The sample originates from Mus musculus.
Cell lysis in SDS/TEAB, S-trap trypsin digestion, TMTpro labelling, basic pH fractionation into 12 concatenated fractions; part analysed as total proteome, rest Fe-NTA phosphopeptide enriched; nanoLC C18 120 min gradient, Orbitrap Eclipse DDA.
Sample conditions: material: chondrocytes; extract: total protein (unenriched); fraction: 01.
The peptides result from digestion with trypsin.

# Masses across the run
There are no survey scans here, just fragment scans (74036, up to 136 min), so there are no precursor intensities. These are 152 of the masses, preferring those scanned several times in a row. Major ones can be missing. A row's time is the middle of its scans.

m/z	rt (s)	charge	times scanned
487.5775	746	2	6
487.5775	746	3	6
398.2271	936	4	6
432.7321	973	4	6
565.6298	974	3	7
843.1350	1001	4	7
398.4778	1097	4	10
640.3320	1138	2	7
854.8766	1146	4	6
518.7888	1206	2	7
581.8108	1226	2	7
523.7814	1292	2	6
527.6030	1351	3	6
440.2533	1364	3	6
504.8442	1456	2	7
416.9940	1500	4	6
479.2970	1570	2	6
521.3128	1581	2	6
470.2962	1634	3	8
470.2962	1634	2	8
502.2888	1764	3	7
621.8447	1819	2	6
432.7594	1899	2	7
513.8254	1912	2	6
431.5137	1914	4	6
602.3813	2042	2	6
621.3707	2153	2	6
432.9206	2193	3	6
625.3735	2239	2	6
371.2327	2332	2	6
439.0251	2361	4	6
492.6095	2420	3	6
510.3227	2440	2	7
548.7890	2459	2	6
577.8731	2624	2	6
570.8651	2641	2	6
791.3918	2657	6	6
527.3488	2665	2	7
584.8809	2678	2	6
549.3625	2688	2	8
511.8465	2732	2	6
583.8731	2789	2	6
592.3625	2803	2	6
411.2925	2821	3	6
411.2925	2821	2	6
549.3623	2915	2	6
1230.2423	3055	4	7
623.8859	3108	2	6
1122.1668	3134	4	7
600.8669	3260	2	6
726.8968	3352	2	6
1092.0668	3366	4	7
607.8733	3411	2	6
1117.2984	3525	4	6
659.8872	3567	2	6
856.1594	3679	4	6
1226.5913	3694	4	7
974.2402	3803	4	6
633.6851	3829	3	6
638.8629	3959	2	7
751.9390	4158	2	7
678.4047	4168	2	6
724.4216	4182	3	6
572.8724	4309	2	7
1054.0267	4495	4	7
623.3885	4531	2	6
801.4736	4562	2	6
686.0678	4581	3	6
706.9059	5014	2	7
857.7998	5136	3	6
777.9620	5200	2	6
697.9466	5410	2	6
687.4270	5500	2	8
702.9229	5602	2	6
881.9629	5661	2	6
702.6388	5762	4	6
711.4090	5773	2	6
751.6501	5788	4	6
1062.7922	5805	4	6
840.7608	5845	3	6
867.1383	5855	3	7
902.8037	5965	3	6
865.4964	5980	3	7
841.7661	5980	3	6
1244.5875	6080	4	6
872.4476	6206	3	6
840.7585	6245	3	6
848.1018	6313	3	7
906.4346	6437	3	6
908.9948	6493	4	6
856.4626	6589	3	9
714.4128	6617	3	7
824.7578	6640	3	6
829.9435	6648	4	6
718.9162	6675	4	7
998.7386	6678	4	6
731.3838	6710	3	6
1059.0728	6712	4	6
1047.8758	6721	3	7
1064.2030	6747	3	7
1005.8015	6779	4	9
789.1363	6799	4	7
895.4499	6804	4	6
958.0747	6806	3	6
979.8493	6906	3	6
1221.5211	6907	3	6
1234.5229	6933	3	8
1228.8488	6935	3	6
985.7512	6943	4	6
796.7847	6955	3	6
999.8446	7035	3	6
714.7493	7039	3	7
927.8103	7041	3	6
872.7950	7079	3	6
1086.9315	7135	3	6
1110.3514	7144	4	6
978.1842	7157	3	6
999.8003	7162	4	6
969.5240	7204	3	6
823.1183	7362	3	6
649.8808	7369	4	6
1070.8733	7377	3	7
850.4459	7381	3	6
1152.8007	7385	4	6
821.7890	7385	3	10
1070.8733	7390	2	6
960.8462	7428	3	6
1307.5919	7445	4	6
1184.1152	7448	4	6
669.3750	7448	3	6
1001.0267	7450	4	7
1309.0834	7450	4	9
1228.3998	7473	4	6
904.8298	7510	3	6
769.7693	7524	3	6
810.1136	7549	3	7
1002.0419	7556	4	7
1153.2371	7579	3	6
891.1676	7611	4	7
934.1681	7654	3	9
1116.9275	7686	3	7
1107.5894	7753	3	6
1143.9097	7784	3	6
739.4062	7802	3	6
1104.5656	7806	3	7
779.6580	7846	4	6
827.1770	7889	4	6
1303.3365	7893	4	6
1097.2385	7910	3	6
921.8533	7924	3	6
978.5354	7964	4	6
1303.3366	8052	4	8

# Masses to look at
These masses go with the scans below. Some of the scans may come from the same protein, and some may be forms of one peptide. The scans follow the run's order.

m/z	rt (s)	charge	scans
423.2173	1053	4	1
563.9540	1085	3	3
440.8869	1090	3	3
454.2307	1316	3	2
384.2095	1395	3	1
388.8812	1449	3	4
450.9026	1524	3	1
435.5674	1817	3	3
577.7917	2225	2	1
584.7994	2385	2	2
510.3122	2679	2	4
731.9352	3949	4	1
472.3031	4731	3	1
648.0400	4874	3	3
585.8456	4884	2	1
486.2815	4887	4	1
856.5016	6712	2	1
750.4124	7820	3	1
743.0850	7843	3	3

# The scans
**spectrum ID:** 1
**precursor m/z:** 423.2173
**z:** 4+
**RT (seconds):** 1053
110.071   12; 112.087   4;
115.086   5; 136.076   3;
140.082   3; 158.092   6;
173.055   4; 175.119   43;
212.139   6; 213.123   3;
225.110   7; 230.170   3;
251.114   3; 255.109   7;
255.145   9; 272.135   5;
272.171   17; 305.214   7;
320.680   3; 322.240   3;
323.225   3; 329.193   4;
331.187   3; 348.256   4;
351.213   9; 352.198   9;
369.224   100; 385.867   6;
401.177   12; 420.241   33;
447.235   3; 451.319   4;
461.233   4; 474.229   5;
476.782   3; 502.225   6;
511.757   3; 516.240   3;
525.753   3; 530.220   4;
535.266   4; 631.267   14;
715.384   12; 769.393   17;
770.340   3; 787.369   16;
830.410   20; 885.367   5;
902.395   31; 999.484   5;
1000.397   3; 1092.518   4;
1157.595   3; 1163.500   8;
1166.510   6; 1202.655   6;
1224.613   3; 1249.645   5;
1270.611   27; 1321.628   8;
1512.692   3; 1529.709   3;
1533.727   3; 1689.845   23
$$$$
Fragment annotation:
mz,ion
175.119,y1
272.171,y2
369.224,y3
320.680,y5(2+)
769.393,y6
999.484,y8
385.867,y9(3+)
1270.611,y10
420.241,b1
535.266,b2
461.233,b5(2+)
525.753,b6(2+)
1321.628,b8
158.092,y1-NH3
255.145,y2-NH3
351.213,y3-H2O
352.198,y3-NH3
1689.845,parent
272.135,internal DR
401.177,internal ERD
502.225,internal DRTE
516.240,internal RTEE
530.220,internal EERD
112.087,Imm-R-NH3
305.214,tag ion
First choice: [+304.2071]-DDRTEERDPPR, 0.99
From: Eukaryotic translation initiation factor 3 subunit A (Eif3a, P23116)

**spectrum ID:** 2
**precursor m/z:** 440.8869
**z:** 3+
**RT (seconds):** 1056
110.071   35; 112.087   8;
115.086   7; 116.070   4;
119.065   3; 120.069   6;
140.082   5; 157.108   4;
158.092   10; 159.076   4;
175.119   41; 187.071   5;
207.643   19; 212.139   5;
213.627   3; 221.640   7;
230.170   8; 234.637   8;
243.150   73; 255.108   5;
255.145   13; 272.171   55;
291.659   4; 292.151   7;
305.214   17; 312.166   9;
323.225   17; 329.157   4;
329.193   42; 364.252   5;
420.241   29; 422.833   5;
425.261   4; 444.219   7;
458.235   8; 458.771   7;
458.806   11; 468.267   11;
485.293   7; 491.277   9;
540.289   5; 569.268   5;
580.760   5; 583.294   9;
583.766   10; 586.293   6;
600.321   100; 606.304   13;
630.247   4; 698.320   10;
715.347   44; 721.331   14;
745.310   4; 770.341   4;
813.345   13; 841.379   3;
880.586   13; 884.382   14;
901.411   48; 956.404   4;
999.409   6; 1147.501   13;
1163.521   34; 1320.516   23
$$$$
Fragment annotation:
mz,ion
175.119,y1
272.171,y2
329.193,y3
485.293,y4
243.150,y4(2+)
600.321,y5
715.347,y6
901.411,y8
420.241,b1
491.277,b2
606.304,b3
721.331,b4
157.108,y1-H2O
158.092,y1-NH3
255.145,y2-NH3
312.166,y3-NH3
468.267,y4-NH3
234.637,y4-NH3(2+)
583.294,y5-NH3
291.659,y5-H2O(2+)
292.151,y5-NH3(2+)
698.320,y6-NH3
813.345,y7-NH3
884.382,y8-NH3
159.076,internal AD-CO
187.071,internal AD
329.157,internal DRG
112.087,Imm-R-NH3
305.214,tag ion
First choice: [+304.2071]-N[+0.9840]ADDDRGPR, 0.99
From: Eukaryotic translation initiation factor 3 subunit A (Eif3a, P23116)

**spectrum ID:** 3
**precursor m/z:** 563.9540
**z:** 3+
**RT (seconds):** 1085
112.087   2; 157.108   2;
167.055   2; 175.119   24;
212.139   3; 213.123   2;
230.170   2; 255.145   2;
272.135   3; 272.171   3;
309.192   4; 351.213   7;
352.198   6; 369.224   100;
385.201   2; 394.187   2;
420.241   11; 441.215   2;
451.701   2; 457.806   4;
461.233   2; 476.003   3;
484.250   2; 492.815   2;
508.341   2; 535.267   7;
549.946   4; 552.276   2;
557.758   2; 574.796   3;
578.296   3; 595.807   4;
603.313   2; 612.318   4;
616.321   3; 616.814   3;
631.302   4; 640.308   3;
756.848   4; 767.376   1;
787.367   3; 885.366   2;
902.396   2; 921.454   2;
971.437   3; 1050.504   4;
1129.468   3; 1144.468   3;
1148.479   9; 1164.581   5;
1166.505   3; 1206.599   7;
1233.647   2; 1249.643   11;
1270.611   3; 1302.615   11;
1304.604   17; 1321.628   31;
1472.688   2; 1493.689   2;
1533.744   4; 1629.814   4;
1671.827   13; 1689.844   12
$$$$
The same neutral mass as scan 1, at another charge. The peaks in common include that scan's b1, b2, b5(2+), b8, y1, y2, y3 and y10.
Fragment annotation:
mz,ion
175.119,y1
272.171,y2
369.224,y3
484.250,y4
385.201,y6(2+)
578.296,y9(2+)
1270.611,y10
420.241,b1
535.267,b2
921.454,b5
461.233,b5(2+)
1050.504,b6
1206.599,b7
1321.628,b8
157.108,y1-H2O
255.145,y2-NH3
351.213,y3-H2O
352.198,y3-NH3
1304.604,b8-NH3
1689.844,parent
272.135,internal DR
112.087,Imm-R-NH3
First choice: [+304.2071]-DDRTEERDPPR, 0.99
From: Eukaryotic translation initiation factor 3 subunit A (Eif3a, P23116)

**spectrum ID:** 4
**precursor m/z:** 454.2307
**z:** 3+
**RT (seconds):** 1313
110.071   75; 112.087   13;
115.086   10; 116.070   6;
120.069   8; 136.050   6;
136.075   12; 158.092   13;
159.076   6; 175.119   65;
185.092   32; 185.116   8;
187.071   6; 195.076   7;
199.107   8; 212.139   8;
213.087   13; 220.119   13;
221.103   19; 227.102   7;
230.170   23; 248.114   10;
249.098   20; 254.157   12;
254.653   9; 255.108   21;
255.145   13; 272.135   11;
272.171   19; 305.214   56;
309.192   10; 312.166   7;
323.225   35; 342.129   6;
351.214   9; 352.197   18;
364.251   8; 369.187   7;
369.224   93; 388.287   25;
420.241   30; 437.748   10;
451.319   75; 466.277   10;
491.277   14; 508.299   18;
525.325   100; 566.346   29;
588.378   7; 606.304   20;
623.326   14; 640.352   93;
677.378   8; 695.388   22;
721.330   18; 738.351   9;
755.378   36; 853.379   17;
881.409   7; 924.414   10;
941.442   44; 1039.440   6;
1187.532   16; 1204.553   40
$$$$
Fragment annotation:
mz,ion
175.119,y1
272.171,y2
369.224,y3
185.116,y3(2+)
525.325,y4
640.352,y5
755.378,y6
941.442,y8
420.241,b1
491.277,b2
606.304,b3
721.330,b4
158.092,y1-NH3
255.145,y2-NH3
351.214,y3-H2O
352.197,y3-NH3
508.299,y4-NH3
254.653,y4-NH3(2+)
623.326,y5-NH3
312.166,y5-NH3(2+)
738.351,y6-NH3
369.187,y6-H2O(2+)
853.379,y7-NH3
924.414,y8-NH3
159.076,internal AD-CO
187.071,internal AD
272.135,internal DR
112.087,Imm-R-NH3
305.214,tag ion
First choice: [+304.2071]-N[+0.9840]ADDDRPPR, 0.99
From: Eukaryotic translation initiation factor 3 subunit A (Eif3a, P23116)

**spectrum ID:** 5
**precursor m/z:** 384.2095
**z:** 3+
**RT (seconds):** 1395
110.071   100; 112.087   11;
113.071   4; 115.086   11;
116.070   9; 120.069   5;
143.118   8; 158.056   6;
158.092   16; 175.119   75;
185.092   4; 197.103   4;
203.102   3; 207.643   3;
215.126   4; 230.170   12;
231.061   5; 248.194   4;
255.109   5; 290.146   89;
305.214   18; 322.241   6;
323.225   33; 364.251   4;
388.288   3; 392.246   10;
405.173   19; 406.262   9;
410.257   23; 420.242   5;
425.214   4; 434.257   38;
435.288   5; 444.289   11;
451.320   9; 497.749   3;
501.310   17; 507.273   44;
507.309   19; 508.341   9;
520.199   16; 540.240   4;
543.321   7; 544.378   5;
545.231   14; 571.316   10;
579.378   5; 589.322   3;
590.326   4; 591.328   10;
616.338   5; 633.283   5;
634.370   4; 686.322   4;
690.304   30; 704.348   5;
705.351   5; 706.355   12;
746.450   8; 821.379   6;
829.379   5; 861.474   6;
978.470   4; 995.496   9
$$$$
Fragment annotation:
mz,ion
175.119,y1
290.146,y2
405.173,y3
520.199,y4
633.283,y5
690.304,y6
746.450,b4
861.474,b5
158.092,y1-NH3
501.310,b2-NH3
112.087,Imm-R-NH3
305.214,tag ion
First choice: [+304.2071]-RGLDDDR, 0.98
From: Eukaryotic translation initiation factor 3 subunit A (Eif3a, P23116)

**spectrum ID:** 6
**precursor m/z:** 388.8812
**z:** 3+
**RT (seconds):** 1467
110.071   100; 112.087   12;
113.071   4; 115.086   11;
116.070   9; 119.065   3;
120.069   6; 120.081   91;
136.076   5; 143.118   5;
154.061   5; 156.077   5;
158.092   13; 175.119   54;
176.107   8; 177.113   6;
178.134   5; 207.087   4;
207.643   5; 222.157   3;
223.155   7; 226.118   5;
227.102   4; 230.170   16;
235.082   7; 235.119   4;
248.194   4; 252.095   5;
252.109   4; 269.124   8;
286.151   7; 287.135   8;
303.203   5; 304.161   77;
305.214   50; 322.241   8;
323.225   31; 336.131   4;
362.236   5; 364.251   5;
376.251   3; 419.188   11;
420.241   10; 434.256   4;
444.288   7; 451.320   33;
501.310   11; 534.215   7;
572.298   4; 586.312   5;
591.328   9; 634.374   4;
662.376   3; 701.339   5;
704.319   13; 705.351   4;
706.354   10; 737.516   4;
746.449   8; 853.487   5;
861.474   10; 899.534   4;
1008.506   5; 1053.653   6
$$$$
Fragment annotation:
mz,ion
175.119,y1
304.161,y2
419.188,y3
534.215,y4
704.319,y6
746.449,b4
861.474,b5
158.092,y1-NH3
286.151,y2-H2O
287.135,y2-NH3
501.310,b2-NH3
112.087,Imm-R-NH3
305.214,tag ion
First choice: [+304.2071]-RGLDDER, 0.99
From: Eukaryotic translation initiation factor 3 subunit A (Eif3a, P23116)

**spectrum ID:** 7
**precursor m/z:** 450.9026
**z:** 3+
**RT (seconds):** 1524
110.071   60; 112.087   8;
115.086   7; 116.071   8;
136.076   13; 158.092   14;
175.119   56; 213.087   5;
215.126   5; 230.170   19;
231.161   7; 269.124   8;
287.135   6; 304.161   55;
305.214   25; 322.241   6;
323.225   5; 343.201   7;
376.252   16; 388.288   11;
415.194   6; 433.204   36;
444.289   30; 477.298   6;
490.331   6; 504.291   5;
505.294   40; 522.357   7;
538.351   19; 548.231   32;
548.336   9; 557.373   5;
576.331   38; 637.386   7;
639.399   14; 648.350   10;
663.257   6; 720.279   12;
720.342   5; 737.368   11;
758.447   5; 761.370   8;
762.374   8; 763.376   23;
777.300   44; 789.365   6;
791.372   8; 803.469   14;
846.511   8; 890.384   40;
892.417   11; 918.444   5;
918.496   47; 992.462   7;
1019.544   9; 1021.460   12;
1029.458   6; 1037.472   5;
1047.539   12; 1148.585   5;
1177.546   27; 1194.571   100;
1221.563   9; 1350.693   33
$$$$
Fragment annotation:
mz,ion
175.119,y1
304.161,y2
433.204,y3
548.231,y4
663.257,y5
720.279,y6
777.300,y7
890.384,y8
231.161,b1(2+)
803.469,b5
918.496,b6
1047.539,b7
158.092,y1-NH3
287.135,y2-NH3
415.194,y3-H2O
557.373,b2-NH3
1019.544,a7
1350.693,parent
112.087,Imm-R-NH3
305.214,tag ion
First choice: [+304.2071]-RLGGDDEER, 0.99
From: Eukaryotic translation initiation factor 3 subunit A (Eif3a, P23116)

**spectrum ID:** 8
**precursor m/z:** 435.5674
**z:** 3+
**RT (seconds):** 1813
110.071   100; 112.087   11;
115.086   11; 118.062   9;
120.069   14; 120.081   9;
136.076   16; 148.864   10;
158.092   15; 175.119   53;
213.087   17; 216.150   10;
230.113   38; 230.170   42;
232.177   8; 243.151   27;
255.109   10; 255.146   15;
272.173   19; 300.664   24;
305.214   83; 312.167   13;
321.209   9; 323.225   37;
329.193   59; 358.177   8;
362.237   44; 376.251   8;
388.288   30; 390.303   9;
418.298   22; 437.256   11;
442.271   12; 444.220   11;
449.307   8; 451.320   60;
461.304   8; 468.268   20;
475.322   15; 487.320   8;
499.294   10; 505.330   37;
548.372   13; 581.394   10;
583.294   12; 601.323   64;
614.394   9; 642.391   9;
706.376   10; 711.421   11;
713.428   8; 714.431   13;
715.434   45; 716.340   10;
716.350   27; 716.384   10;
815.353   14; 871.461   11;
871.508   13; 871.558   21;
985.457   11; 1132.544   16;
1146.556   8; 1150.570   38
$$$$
Fragment annotation:
mz,ion
175.119,y1
272.173,y2
329.193,y3
243.151,y4(2+)
300.664,y5(2+)
358.177,y6(2+)
362.237,b1
475.322,b2
158.092,y1-NH3
255.146,y2-NH3
312.167,y3-NH3
468.268,y4-NH3
583.294,y5-NH3
112.087,Imm-R-NH3
305.214,tag ion
First choice: [+304.2071]-GLDDDRGPR, 0.99
From: Eukaryotic translation initiation factor 3 subunit A (Eif3a, P23116)

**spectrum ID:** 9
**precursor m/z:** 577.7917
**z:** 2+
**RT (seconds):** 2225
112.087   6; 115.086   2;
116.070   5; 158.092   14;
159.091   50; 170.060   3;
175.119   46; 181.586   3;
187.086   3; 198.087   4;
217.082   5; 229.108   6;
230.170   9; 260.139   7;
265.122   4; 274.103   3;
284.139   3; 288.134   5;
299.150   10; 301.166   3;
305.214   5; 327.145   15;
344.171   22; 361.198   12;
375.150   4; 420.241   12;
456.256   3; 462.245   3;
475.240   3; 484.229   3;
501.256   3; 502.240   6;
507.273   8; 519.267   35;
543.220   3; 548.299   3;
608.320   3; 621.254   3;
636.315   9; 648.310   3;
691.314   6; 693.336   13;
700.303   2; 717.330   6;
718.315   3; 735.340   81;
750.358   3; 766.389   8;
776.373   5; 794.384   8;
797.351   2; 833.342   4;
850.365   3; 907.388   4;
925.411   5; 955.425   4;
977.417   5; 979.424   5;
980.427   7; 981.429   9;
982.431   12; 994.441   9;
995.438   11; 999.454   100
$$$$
Fragment annotation:
mz,ion
175.119,y1
361.198,y2
462.245,y3
519.267,y4
260.139,y4(2+)
648.310,y5
735.340,y6
420.241,b1
507.273,b2
636.315,b3
693.336,b4
794.384,b5
158.092,y1-NH3
344.171,y2-NH3
501.256,y4-H2O
502.240,y4-NH3
717.330,y6-H2O
718.315,y6-NH3
776.373,b5-H2O
608.320,a3
766.389,a5
217.082,internal SE
274.103,internal SEG
288.134,internal TW
375.150,internal SEGT
112.087,Imm-R-NH3
159.091,Imm-W
305.214,tag ion
First choice: [+304.2071]-DSEGTWR, 0.99
From: Eukaryotic translation initiation factor 3 subunit A (Eif3a, P23116)

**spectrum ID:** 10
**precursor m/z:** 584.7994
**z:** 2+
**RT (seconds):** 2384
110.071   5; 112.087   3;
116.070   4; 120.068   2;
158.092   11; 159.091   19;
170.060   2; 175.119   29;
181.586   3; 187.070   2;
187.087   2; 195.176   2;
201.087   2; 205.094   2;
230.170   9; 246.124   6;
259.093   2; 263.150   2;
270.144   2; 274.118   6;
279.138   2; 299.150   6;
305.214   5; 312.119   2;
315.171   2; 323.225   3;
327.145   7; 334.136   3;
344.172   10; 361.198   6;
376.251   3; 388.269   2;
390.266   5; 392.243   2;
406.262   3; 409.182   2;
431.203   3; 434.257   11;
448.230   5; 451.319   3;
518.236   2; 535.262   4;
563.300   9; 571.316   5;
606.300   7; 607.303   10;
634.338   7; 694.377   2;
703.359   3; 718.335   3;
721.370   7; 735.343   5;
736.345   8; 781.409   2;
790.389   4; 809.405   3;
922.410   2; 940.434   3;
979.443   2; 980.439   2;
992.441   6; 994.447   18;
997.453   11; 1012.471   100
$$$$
Fragment annotation:
mz,ion
175.119,y1
361.198,y2
448.230,y3
535.262,y4
606.300,y5
735.343,y6
434.257,b1
563.300,b2
634.338,b3
721.370,b4
158.092,y1-NH3
344.172,y2-NH3
431.203,y3-NH3
518.236,y4-NH3
703.359,b4-H2O
790.389,b5-H2O
406.262,a1
112.087,Imm-R-NH3
159.091,Imm-W
305.214,tag ion
First choice: [+304.2071]-EEASSWR, 0.99
From: Eukaryotic translation initiation factor 3 subunit A (Eif3a, P23116)

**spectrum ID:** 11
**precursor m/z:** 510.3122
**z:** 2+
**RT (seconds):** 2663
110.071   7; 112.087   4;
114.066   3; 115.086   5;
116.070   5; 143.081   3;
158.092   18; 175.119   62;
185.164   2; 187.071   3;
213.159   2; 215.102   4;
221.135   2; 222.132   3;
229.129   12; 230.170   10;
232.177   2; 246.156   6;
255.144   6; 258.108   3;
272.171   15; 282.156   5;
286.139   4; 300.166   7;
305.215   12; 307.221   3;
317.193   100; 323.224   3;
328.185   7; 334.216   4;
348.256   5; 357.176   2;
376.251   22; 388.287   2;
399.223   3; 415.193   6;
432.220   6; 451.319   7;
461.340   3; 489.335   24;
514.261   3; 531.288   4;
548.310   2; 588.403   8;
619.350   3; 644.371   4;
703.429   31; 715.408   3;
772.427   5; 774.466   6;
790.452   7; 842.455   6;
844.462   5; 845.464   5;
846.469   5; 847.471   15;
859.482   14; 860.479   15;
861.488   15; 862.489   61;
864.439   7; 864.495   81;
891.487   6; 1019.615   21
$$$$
Fragment annotation:
mz,ion
175.119,y1
246.156,y2
317.193,y3
432.220,y4
531.288,y5
644.371,y6
376.251,b1
489.335,b2
588.403,b3
703.429,b4
774.466,b5
158.092,y1-NH3
229.129,y2-NH3
300.166,y3-NH3
415.193,y4-NH3
514.261,y5-NH3
348.256,a1
461.340,a2
1019.615,parent
115.086,internal AA-CO
143.081,internal AA
185.164,internal IV-CO
187.071,internal DA
213.159,internal IV
215.102,internal VD
258.108,internal DAA
286.139,internal VDA
328.185,internal IVD
357.176,internal VDAA
399.223,internal IVDA
112.087,Imm-R-NH3
305.215,tag ion
First choice: [+304.2071]-AIVDAAR, 0.99
From: Eukaryotic translation initiation factor 3 subunit A (Eif3a, P23116)

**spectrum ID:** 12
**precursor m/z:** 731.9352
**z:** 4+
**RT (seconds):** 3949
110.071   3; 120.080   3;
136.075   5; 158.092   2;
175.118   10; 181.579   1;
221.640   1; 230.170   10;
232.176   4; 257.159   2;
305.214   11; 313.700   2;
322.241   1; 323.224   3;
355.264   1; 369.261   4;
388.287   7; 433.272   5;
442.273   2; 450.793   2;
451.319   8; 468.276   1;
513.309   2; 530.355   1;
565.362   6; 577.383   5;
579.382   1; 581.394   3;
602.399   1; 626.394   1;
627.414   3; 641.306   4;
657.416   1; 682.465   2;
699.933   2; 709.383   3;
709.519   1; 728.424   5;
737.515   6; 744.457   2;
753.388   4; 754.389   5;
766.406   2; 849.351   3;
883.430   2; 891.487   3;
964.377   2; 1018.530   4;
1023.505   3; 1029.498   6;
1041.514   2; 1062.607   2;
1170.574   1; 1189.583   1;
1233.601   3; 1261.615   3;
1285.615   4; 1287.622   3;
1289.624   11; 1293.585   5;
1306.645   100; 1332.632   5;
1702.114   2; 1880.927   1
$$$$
Fragment annotation:
mz,ion
451.319,y1
565.362,y2
728.424,y3
891.487,y4
737.515,b1
369.261,b1(2+)
682.465,b4(2+)
530.355,b6(3+)
1702.114,b7
709.519,a1
136.075,Imm-Y
305.214,tag ion
First choice: [+304.2071]-K[+304.2071]PPK[+304.2071]PQLM[+15.9949]ANYYNK[+304.2071], 0.90
From: Eukaryotic translation initiation factor 3 subunit A (Eif3a, P23116)
Probably mixed in: [+304.2071]-QFEGSTSFVR, 2+, precursor 731.39. Ions: y1 175.118, b3 709.383, y7 753.388, b4 766.406, y9 1029.498, b7 1041.514

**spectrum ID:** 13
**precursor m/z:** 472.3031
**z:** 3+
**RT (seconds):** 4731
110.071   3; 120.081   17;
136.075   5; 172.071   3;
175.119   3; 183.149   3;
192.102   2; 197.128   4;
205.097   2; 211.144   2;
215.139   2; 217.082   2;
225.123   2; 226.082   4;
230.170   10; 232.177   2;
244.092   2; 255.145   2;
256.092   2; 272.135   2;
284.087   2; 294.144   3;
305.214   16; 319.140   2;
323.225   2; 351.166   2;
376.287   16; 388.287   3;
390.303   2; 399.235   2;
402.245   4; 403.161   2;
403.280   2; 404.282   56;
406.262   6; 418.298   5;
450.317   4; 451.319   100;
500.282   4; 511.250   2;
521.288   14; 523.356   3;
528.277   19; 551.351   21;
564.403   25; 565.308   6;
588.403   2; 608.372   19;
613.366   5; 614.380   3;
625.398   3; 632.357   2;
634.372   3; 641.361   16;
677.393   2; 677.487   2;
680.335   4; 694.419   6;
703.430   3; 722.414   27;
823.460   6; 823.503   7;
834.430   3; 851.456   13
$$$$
Fragment annotation:
mz,ion
451.319,y1
564.403,y2
677.487,y3
399.235,b3
528.277,b4
641.361,b5
511.250,b4-NH3
500.282,a4
613.366,a5
305.214,tag ion
First choice: RLEEIPLIK[+304.2071], 0.99
From: Eukaryotic translation initiation factor 3 subunit A (Eif3a, P23116)

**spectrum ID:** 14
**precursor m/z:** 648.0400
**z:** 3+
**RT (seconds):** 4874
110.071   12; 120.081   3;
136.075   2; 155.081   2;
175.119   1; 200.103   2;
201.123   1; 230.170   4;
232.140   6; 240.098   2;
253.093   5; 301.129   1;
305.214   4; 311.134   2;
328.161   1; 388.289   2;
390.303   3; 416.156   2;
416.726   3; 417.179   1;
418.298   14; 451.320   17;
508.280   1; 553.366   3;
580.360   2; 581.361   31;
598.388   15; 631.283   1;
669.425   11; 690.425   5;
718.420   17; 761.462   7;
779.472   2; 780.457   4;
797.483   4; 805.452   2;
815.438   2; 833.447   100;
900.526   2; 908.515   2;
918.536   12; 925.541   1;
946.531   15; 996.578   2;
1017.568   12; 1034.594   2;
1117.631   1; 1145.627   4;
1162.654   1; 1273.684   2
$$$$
Fragment annotation:
mz,ion
451.320,y1
598.388,y2
669.425,y3
797.483,y4
925.541,y5
996.578,y6
418.298,b1
581.361,b2
718.420,b3
833.447,b4
946.531,b5
1017.568,b6
1145.627,b7
1273.684,b8
779.472,y4-H2O
780.457,y4-NH3
908.515,y5-NH3
815.438,b4-H2O
390.303,a1
553.366,a2
690.425,a3
805.452,a4
918.536,a5
1117.631,a7
200.103,internal AQ
253.093,internal HD
301.129,internal YH
328.161,internal AQQ
416.156,internal YHD
110.071,Imm-H
120.081,Imm-F
136.075,Imm-Y
305.214,tag ion
First choice: [+304.2071]-LYHDIAQQAFK[+304.2071], 0.99
From: Eukaryotic translation initiation factor 3 subunit A (Eif3a, P23116)

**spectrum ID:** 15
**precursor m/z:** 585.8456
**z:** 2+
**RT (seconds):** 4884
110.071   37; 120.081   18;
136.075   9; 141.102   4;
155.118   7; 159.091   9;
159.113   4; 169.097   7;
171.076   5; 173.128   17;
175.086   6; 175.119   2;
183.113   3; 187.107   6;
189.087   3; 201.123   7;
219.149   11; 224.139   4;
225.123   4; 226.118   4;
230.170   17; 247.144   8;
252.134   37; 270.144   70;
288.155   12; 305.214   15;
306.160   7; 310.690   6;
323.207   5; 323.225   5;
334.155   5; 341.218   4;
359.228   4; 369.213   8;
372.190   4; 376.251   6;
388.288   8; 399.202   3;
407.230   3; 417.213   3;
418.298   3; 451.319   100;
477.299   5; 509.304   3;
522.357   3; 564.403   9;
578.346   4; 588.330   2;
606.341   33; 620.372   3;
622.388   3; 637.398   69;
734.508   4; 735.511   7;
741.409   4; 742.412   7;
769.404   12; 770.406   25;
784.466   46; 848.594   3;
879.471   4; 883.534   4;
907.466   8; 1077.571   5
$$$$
Fragment annotation:
mz,ion
451.319,y1
637.398,y2
784.466,y3
883.534,y4
187.107,b2
288.155,b3
620.372,y2-NH3
169.097,b2-H2O
270.144,b3-H2O
369.213,b4-H2O
159.113,a2
171.076,internal ST-H2O
173.128,internal TV-CO
183.113,internal TV-H2O
189.087,internal ST
201.123,internal TV
219.149,internal VF-CO
247.144,internal VF
306.160,internal FW-CO
334.155,internal FW
120.081,Imm-F
159.091,Imm-W
305.214,tag ion
First choice: VSTVFWK[+304.2071], 0.98
From: Eukaryotic translation initiation factor 3 subunit A (Eif3a, P23116)

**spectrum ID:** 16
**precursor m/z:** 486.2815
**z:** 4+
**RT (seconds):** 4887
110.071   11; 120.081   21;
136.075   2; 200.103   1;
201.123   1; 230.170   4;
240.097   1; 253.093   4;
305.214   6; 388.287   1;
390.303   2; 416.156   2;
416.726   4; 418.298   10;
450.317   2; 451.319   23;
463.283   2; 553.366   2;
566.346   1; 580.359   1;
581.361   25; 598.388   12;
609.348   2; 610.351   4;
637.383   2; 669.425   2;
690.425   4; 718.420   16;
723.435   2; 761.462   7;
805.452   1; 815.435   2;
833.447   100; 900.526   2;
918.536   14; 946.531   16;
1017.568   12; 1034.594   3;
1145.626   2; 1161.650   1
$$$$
Same neutral mass as scan 14, at another charge and at about the same time. The peaks in common include that scan's b3, b4, b5, b6, b7, y1, y2 and y3.
Fragment annotation:
mz,ion
451.319,y1
598.388,y2
669.425,y3
418.298,b1
581.361,b2
718.420,b3
833.447,b4
946.531,b5
1017.568,b6
1145.626,b7
815.435,b4-H2O
390.303,a1
553.366,a2
690.425,a3
805.452,a4
918.536,a5
200.103,internal AQ
253.093,internal HD
416.156,internal YHD
110.071,Imm-H
120.081,Imm-F
136.075,Imm-Y
305.214,tag ion
First choice: [+304.2071]-LYHDIAQQAFK[+304.2071], 0.99
From: Eukaryotic translation initiation factor 3 subunit A (Eif3a, P23116)

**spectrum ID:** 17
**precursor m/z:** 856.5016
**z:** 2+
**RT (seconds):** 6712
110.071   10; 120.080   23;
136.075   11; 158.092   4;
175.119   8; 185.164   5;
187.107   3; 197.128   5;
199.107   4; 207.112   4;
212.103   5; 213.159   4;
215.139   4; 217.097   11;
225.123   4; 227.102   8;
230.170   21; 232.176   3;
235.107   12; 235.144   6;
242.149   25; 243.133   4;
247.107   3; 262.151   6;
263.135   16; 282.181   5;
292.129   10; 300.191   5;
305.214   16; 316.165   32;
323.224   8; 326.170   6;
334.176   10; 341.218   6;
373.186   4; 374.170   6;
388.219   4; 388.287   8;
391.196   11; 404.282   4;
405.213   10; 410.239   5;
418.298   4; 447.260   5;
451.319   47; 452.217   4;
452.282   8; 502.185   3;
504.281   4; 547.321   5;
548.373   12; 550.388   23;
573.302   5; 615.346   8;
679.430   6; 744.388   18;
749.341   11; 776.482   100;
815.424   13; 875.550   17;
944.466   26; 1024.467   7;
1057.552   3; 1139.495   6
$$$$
Fragment annotation:
mz,ion
451.319,y1
550.388,y2
679.430,y3
776.482,y4
875.550,y5
235.107,b2
334.176,b3
447.260,b4
217.097,b2-H2O
316.165,b3-H2O
207.112,a2
185.164,internal VL-CO
187.107,internal SV
197.128,internal VP
199.107,internal PE-CO
213.159,internal VL
227.102,internal PE
242.149,internal LQ
282.181,internal SVL-H2O
292.129,internal QY
300.191,internal SVL
326.170,internal VPE
341.218,internal VLQ
391.196,internal QYV
405.213,internal LQY
504.281,internal VLQY
120.080,Imm-F
136.075,Imm-Y
305.214,tag ion
First choice: FSVLQYVVPEVK[+304.2071], 0.99
From: Eukaryotic translation initiation factor 3 subunit A (Eif3a, P23116)

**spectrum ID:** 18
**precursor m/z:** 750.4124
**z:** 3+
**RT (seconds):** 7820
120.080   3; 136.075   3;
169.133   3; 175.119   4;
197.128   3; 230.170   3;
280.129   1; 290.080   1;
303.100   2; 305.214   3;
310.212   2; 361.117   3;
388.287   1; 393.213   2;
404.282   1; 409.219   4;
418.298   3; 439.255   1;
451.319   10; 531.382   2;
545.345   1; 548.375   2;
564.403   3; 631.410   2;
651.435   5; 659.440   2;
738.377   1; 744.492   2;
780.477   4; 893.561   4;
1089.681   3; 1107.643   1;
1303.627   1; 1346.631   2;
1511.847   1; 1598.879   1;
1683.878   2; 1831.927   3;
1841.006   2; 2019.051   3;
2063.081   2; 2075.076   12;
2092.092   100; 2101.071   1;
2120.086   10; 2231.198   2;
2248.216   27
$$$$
Fragment annotation: no assignments
First choice: no reliable match

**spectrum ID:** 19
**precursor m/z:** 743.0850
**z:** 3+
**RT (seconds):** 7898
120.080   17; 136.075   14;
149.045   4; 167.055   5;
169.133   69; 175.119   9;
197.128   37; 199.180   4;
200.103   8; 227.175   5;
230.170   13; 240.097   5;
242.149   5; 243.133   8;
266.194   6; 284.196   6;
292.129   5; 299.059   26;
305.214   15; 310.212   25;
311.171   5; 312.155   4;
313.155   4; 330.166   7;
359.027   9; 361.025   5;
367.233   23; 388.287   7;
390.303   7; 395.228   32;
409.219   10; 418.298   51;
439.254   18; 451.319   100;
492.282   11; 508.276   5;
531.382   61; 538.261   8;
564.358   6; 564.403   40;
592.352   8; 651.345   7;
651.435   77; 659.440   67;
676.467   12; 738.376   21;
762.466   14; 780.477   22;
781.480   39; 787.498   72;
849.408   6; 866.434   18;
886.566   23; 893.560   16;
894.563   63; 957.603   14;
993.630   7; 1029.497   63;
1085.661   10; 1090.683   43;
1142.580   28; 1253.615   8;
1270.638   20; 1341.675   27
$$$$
Fragment annotation:
mz,ion
175.119,y1
409.219,y3
538.261,y4
651.345,y5
738.376,y6
866.434,y7
1029.497,y8
1142.580,y9
1270.638,y10
1341.675,y11
418.298,b1
531.382,b2
659.440,b3
787.498,b4
886.566,b5
957.603,b6
1085.661,b7
849.408,y7-NH3
1253.615,y10-NH3
390.303,a1
200.103,internal AQ
242.149,internal LQ
243.133,internal IE
292.129,internal YQ
312.155,internal SIE-H2O
330.166,internal SIE
120.080,Imm-F
136.075,Imm-Y
305.214,tag ion
First choice: [+304.2071]-LLQQVAQIYQSIEFSR, 0.99
From: Eukaryotic translation initiation factor 3 subunit A (Eif3a, P23116)

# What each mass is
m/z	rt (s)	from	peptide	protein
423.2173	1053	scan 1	[+304.2071]-DDRTEERDPPR	Eif3a
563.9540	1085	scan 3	[+304.2071]-DDRTEERDPPR	Eif3a
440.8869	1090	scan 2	[+304.2071]-N[+0.9840]ADDDRGPR	Eif3a
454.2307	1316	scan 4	[+304.2071]-N[+0.9840]ADDDRPPR	Eif3a
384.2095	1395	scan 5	[+304.2071]-RGLDDDR	Eif3a
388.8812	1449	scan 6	[+304.2071]-RGLDDER	Eif3a
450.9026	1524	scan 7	[+304.2071]-RLGGDDEER	Eif3a
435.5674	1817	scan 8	[+304.2071]-GLDDDRGPR	Eif3a
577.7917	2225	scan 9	[+304.2071]-DSEGTWR	Eif3a
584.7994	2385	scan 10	[+304.2071]-EEASSWR	Eif3a
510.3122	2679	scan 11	[+304.2071]-AIVDAAR	Eif3a
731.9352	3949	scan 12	[+304.2071]-K[+304.2071]PPK[+304.2071]PQLM[+15.9949]ANYYNK[+304.2071]	Eif3a
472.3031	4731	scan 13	RLEEIPLIK[+304.2071]	Eif3a
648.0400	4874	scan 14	[+304.2071]-LYHDIAQQAFK[+304.2071]	Eif3a
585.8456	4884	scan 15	VSTVFWK[+304.2071]	Eif3a
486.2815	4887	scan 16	[+304.2071]-LYHDIAQQAFK[+304.2071]	Eif3a
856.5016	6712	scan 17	FSVLQYVVPEVK[+304.2071]	Eif3a
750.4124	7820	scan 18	unknown	-
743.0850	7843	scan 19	[+304.2071]-LLQQVAQIYQSIEFSR	Eif3a

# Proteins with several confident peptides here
- Scans 1, 2, 3, 4, 5, 6, 7, 8, 9, 10, 11, 12, 13, 14, 15, 16, 17 and 19: 16 peptides of Eukaryotic translation initiation factor 3 subunit A (Eif3a, P23116). These scans cover residues 173-183, 265-285, 377-388, 439-454, 470-476, 703-711, 894-900, 938-946, 960-969, 991-999, 1020-1026, 1062-1070, 1269-1275 and 1282-1292 of its 1344 residues.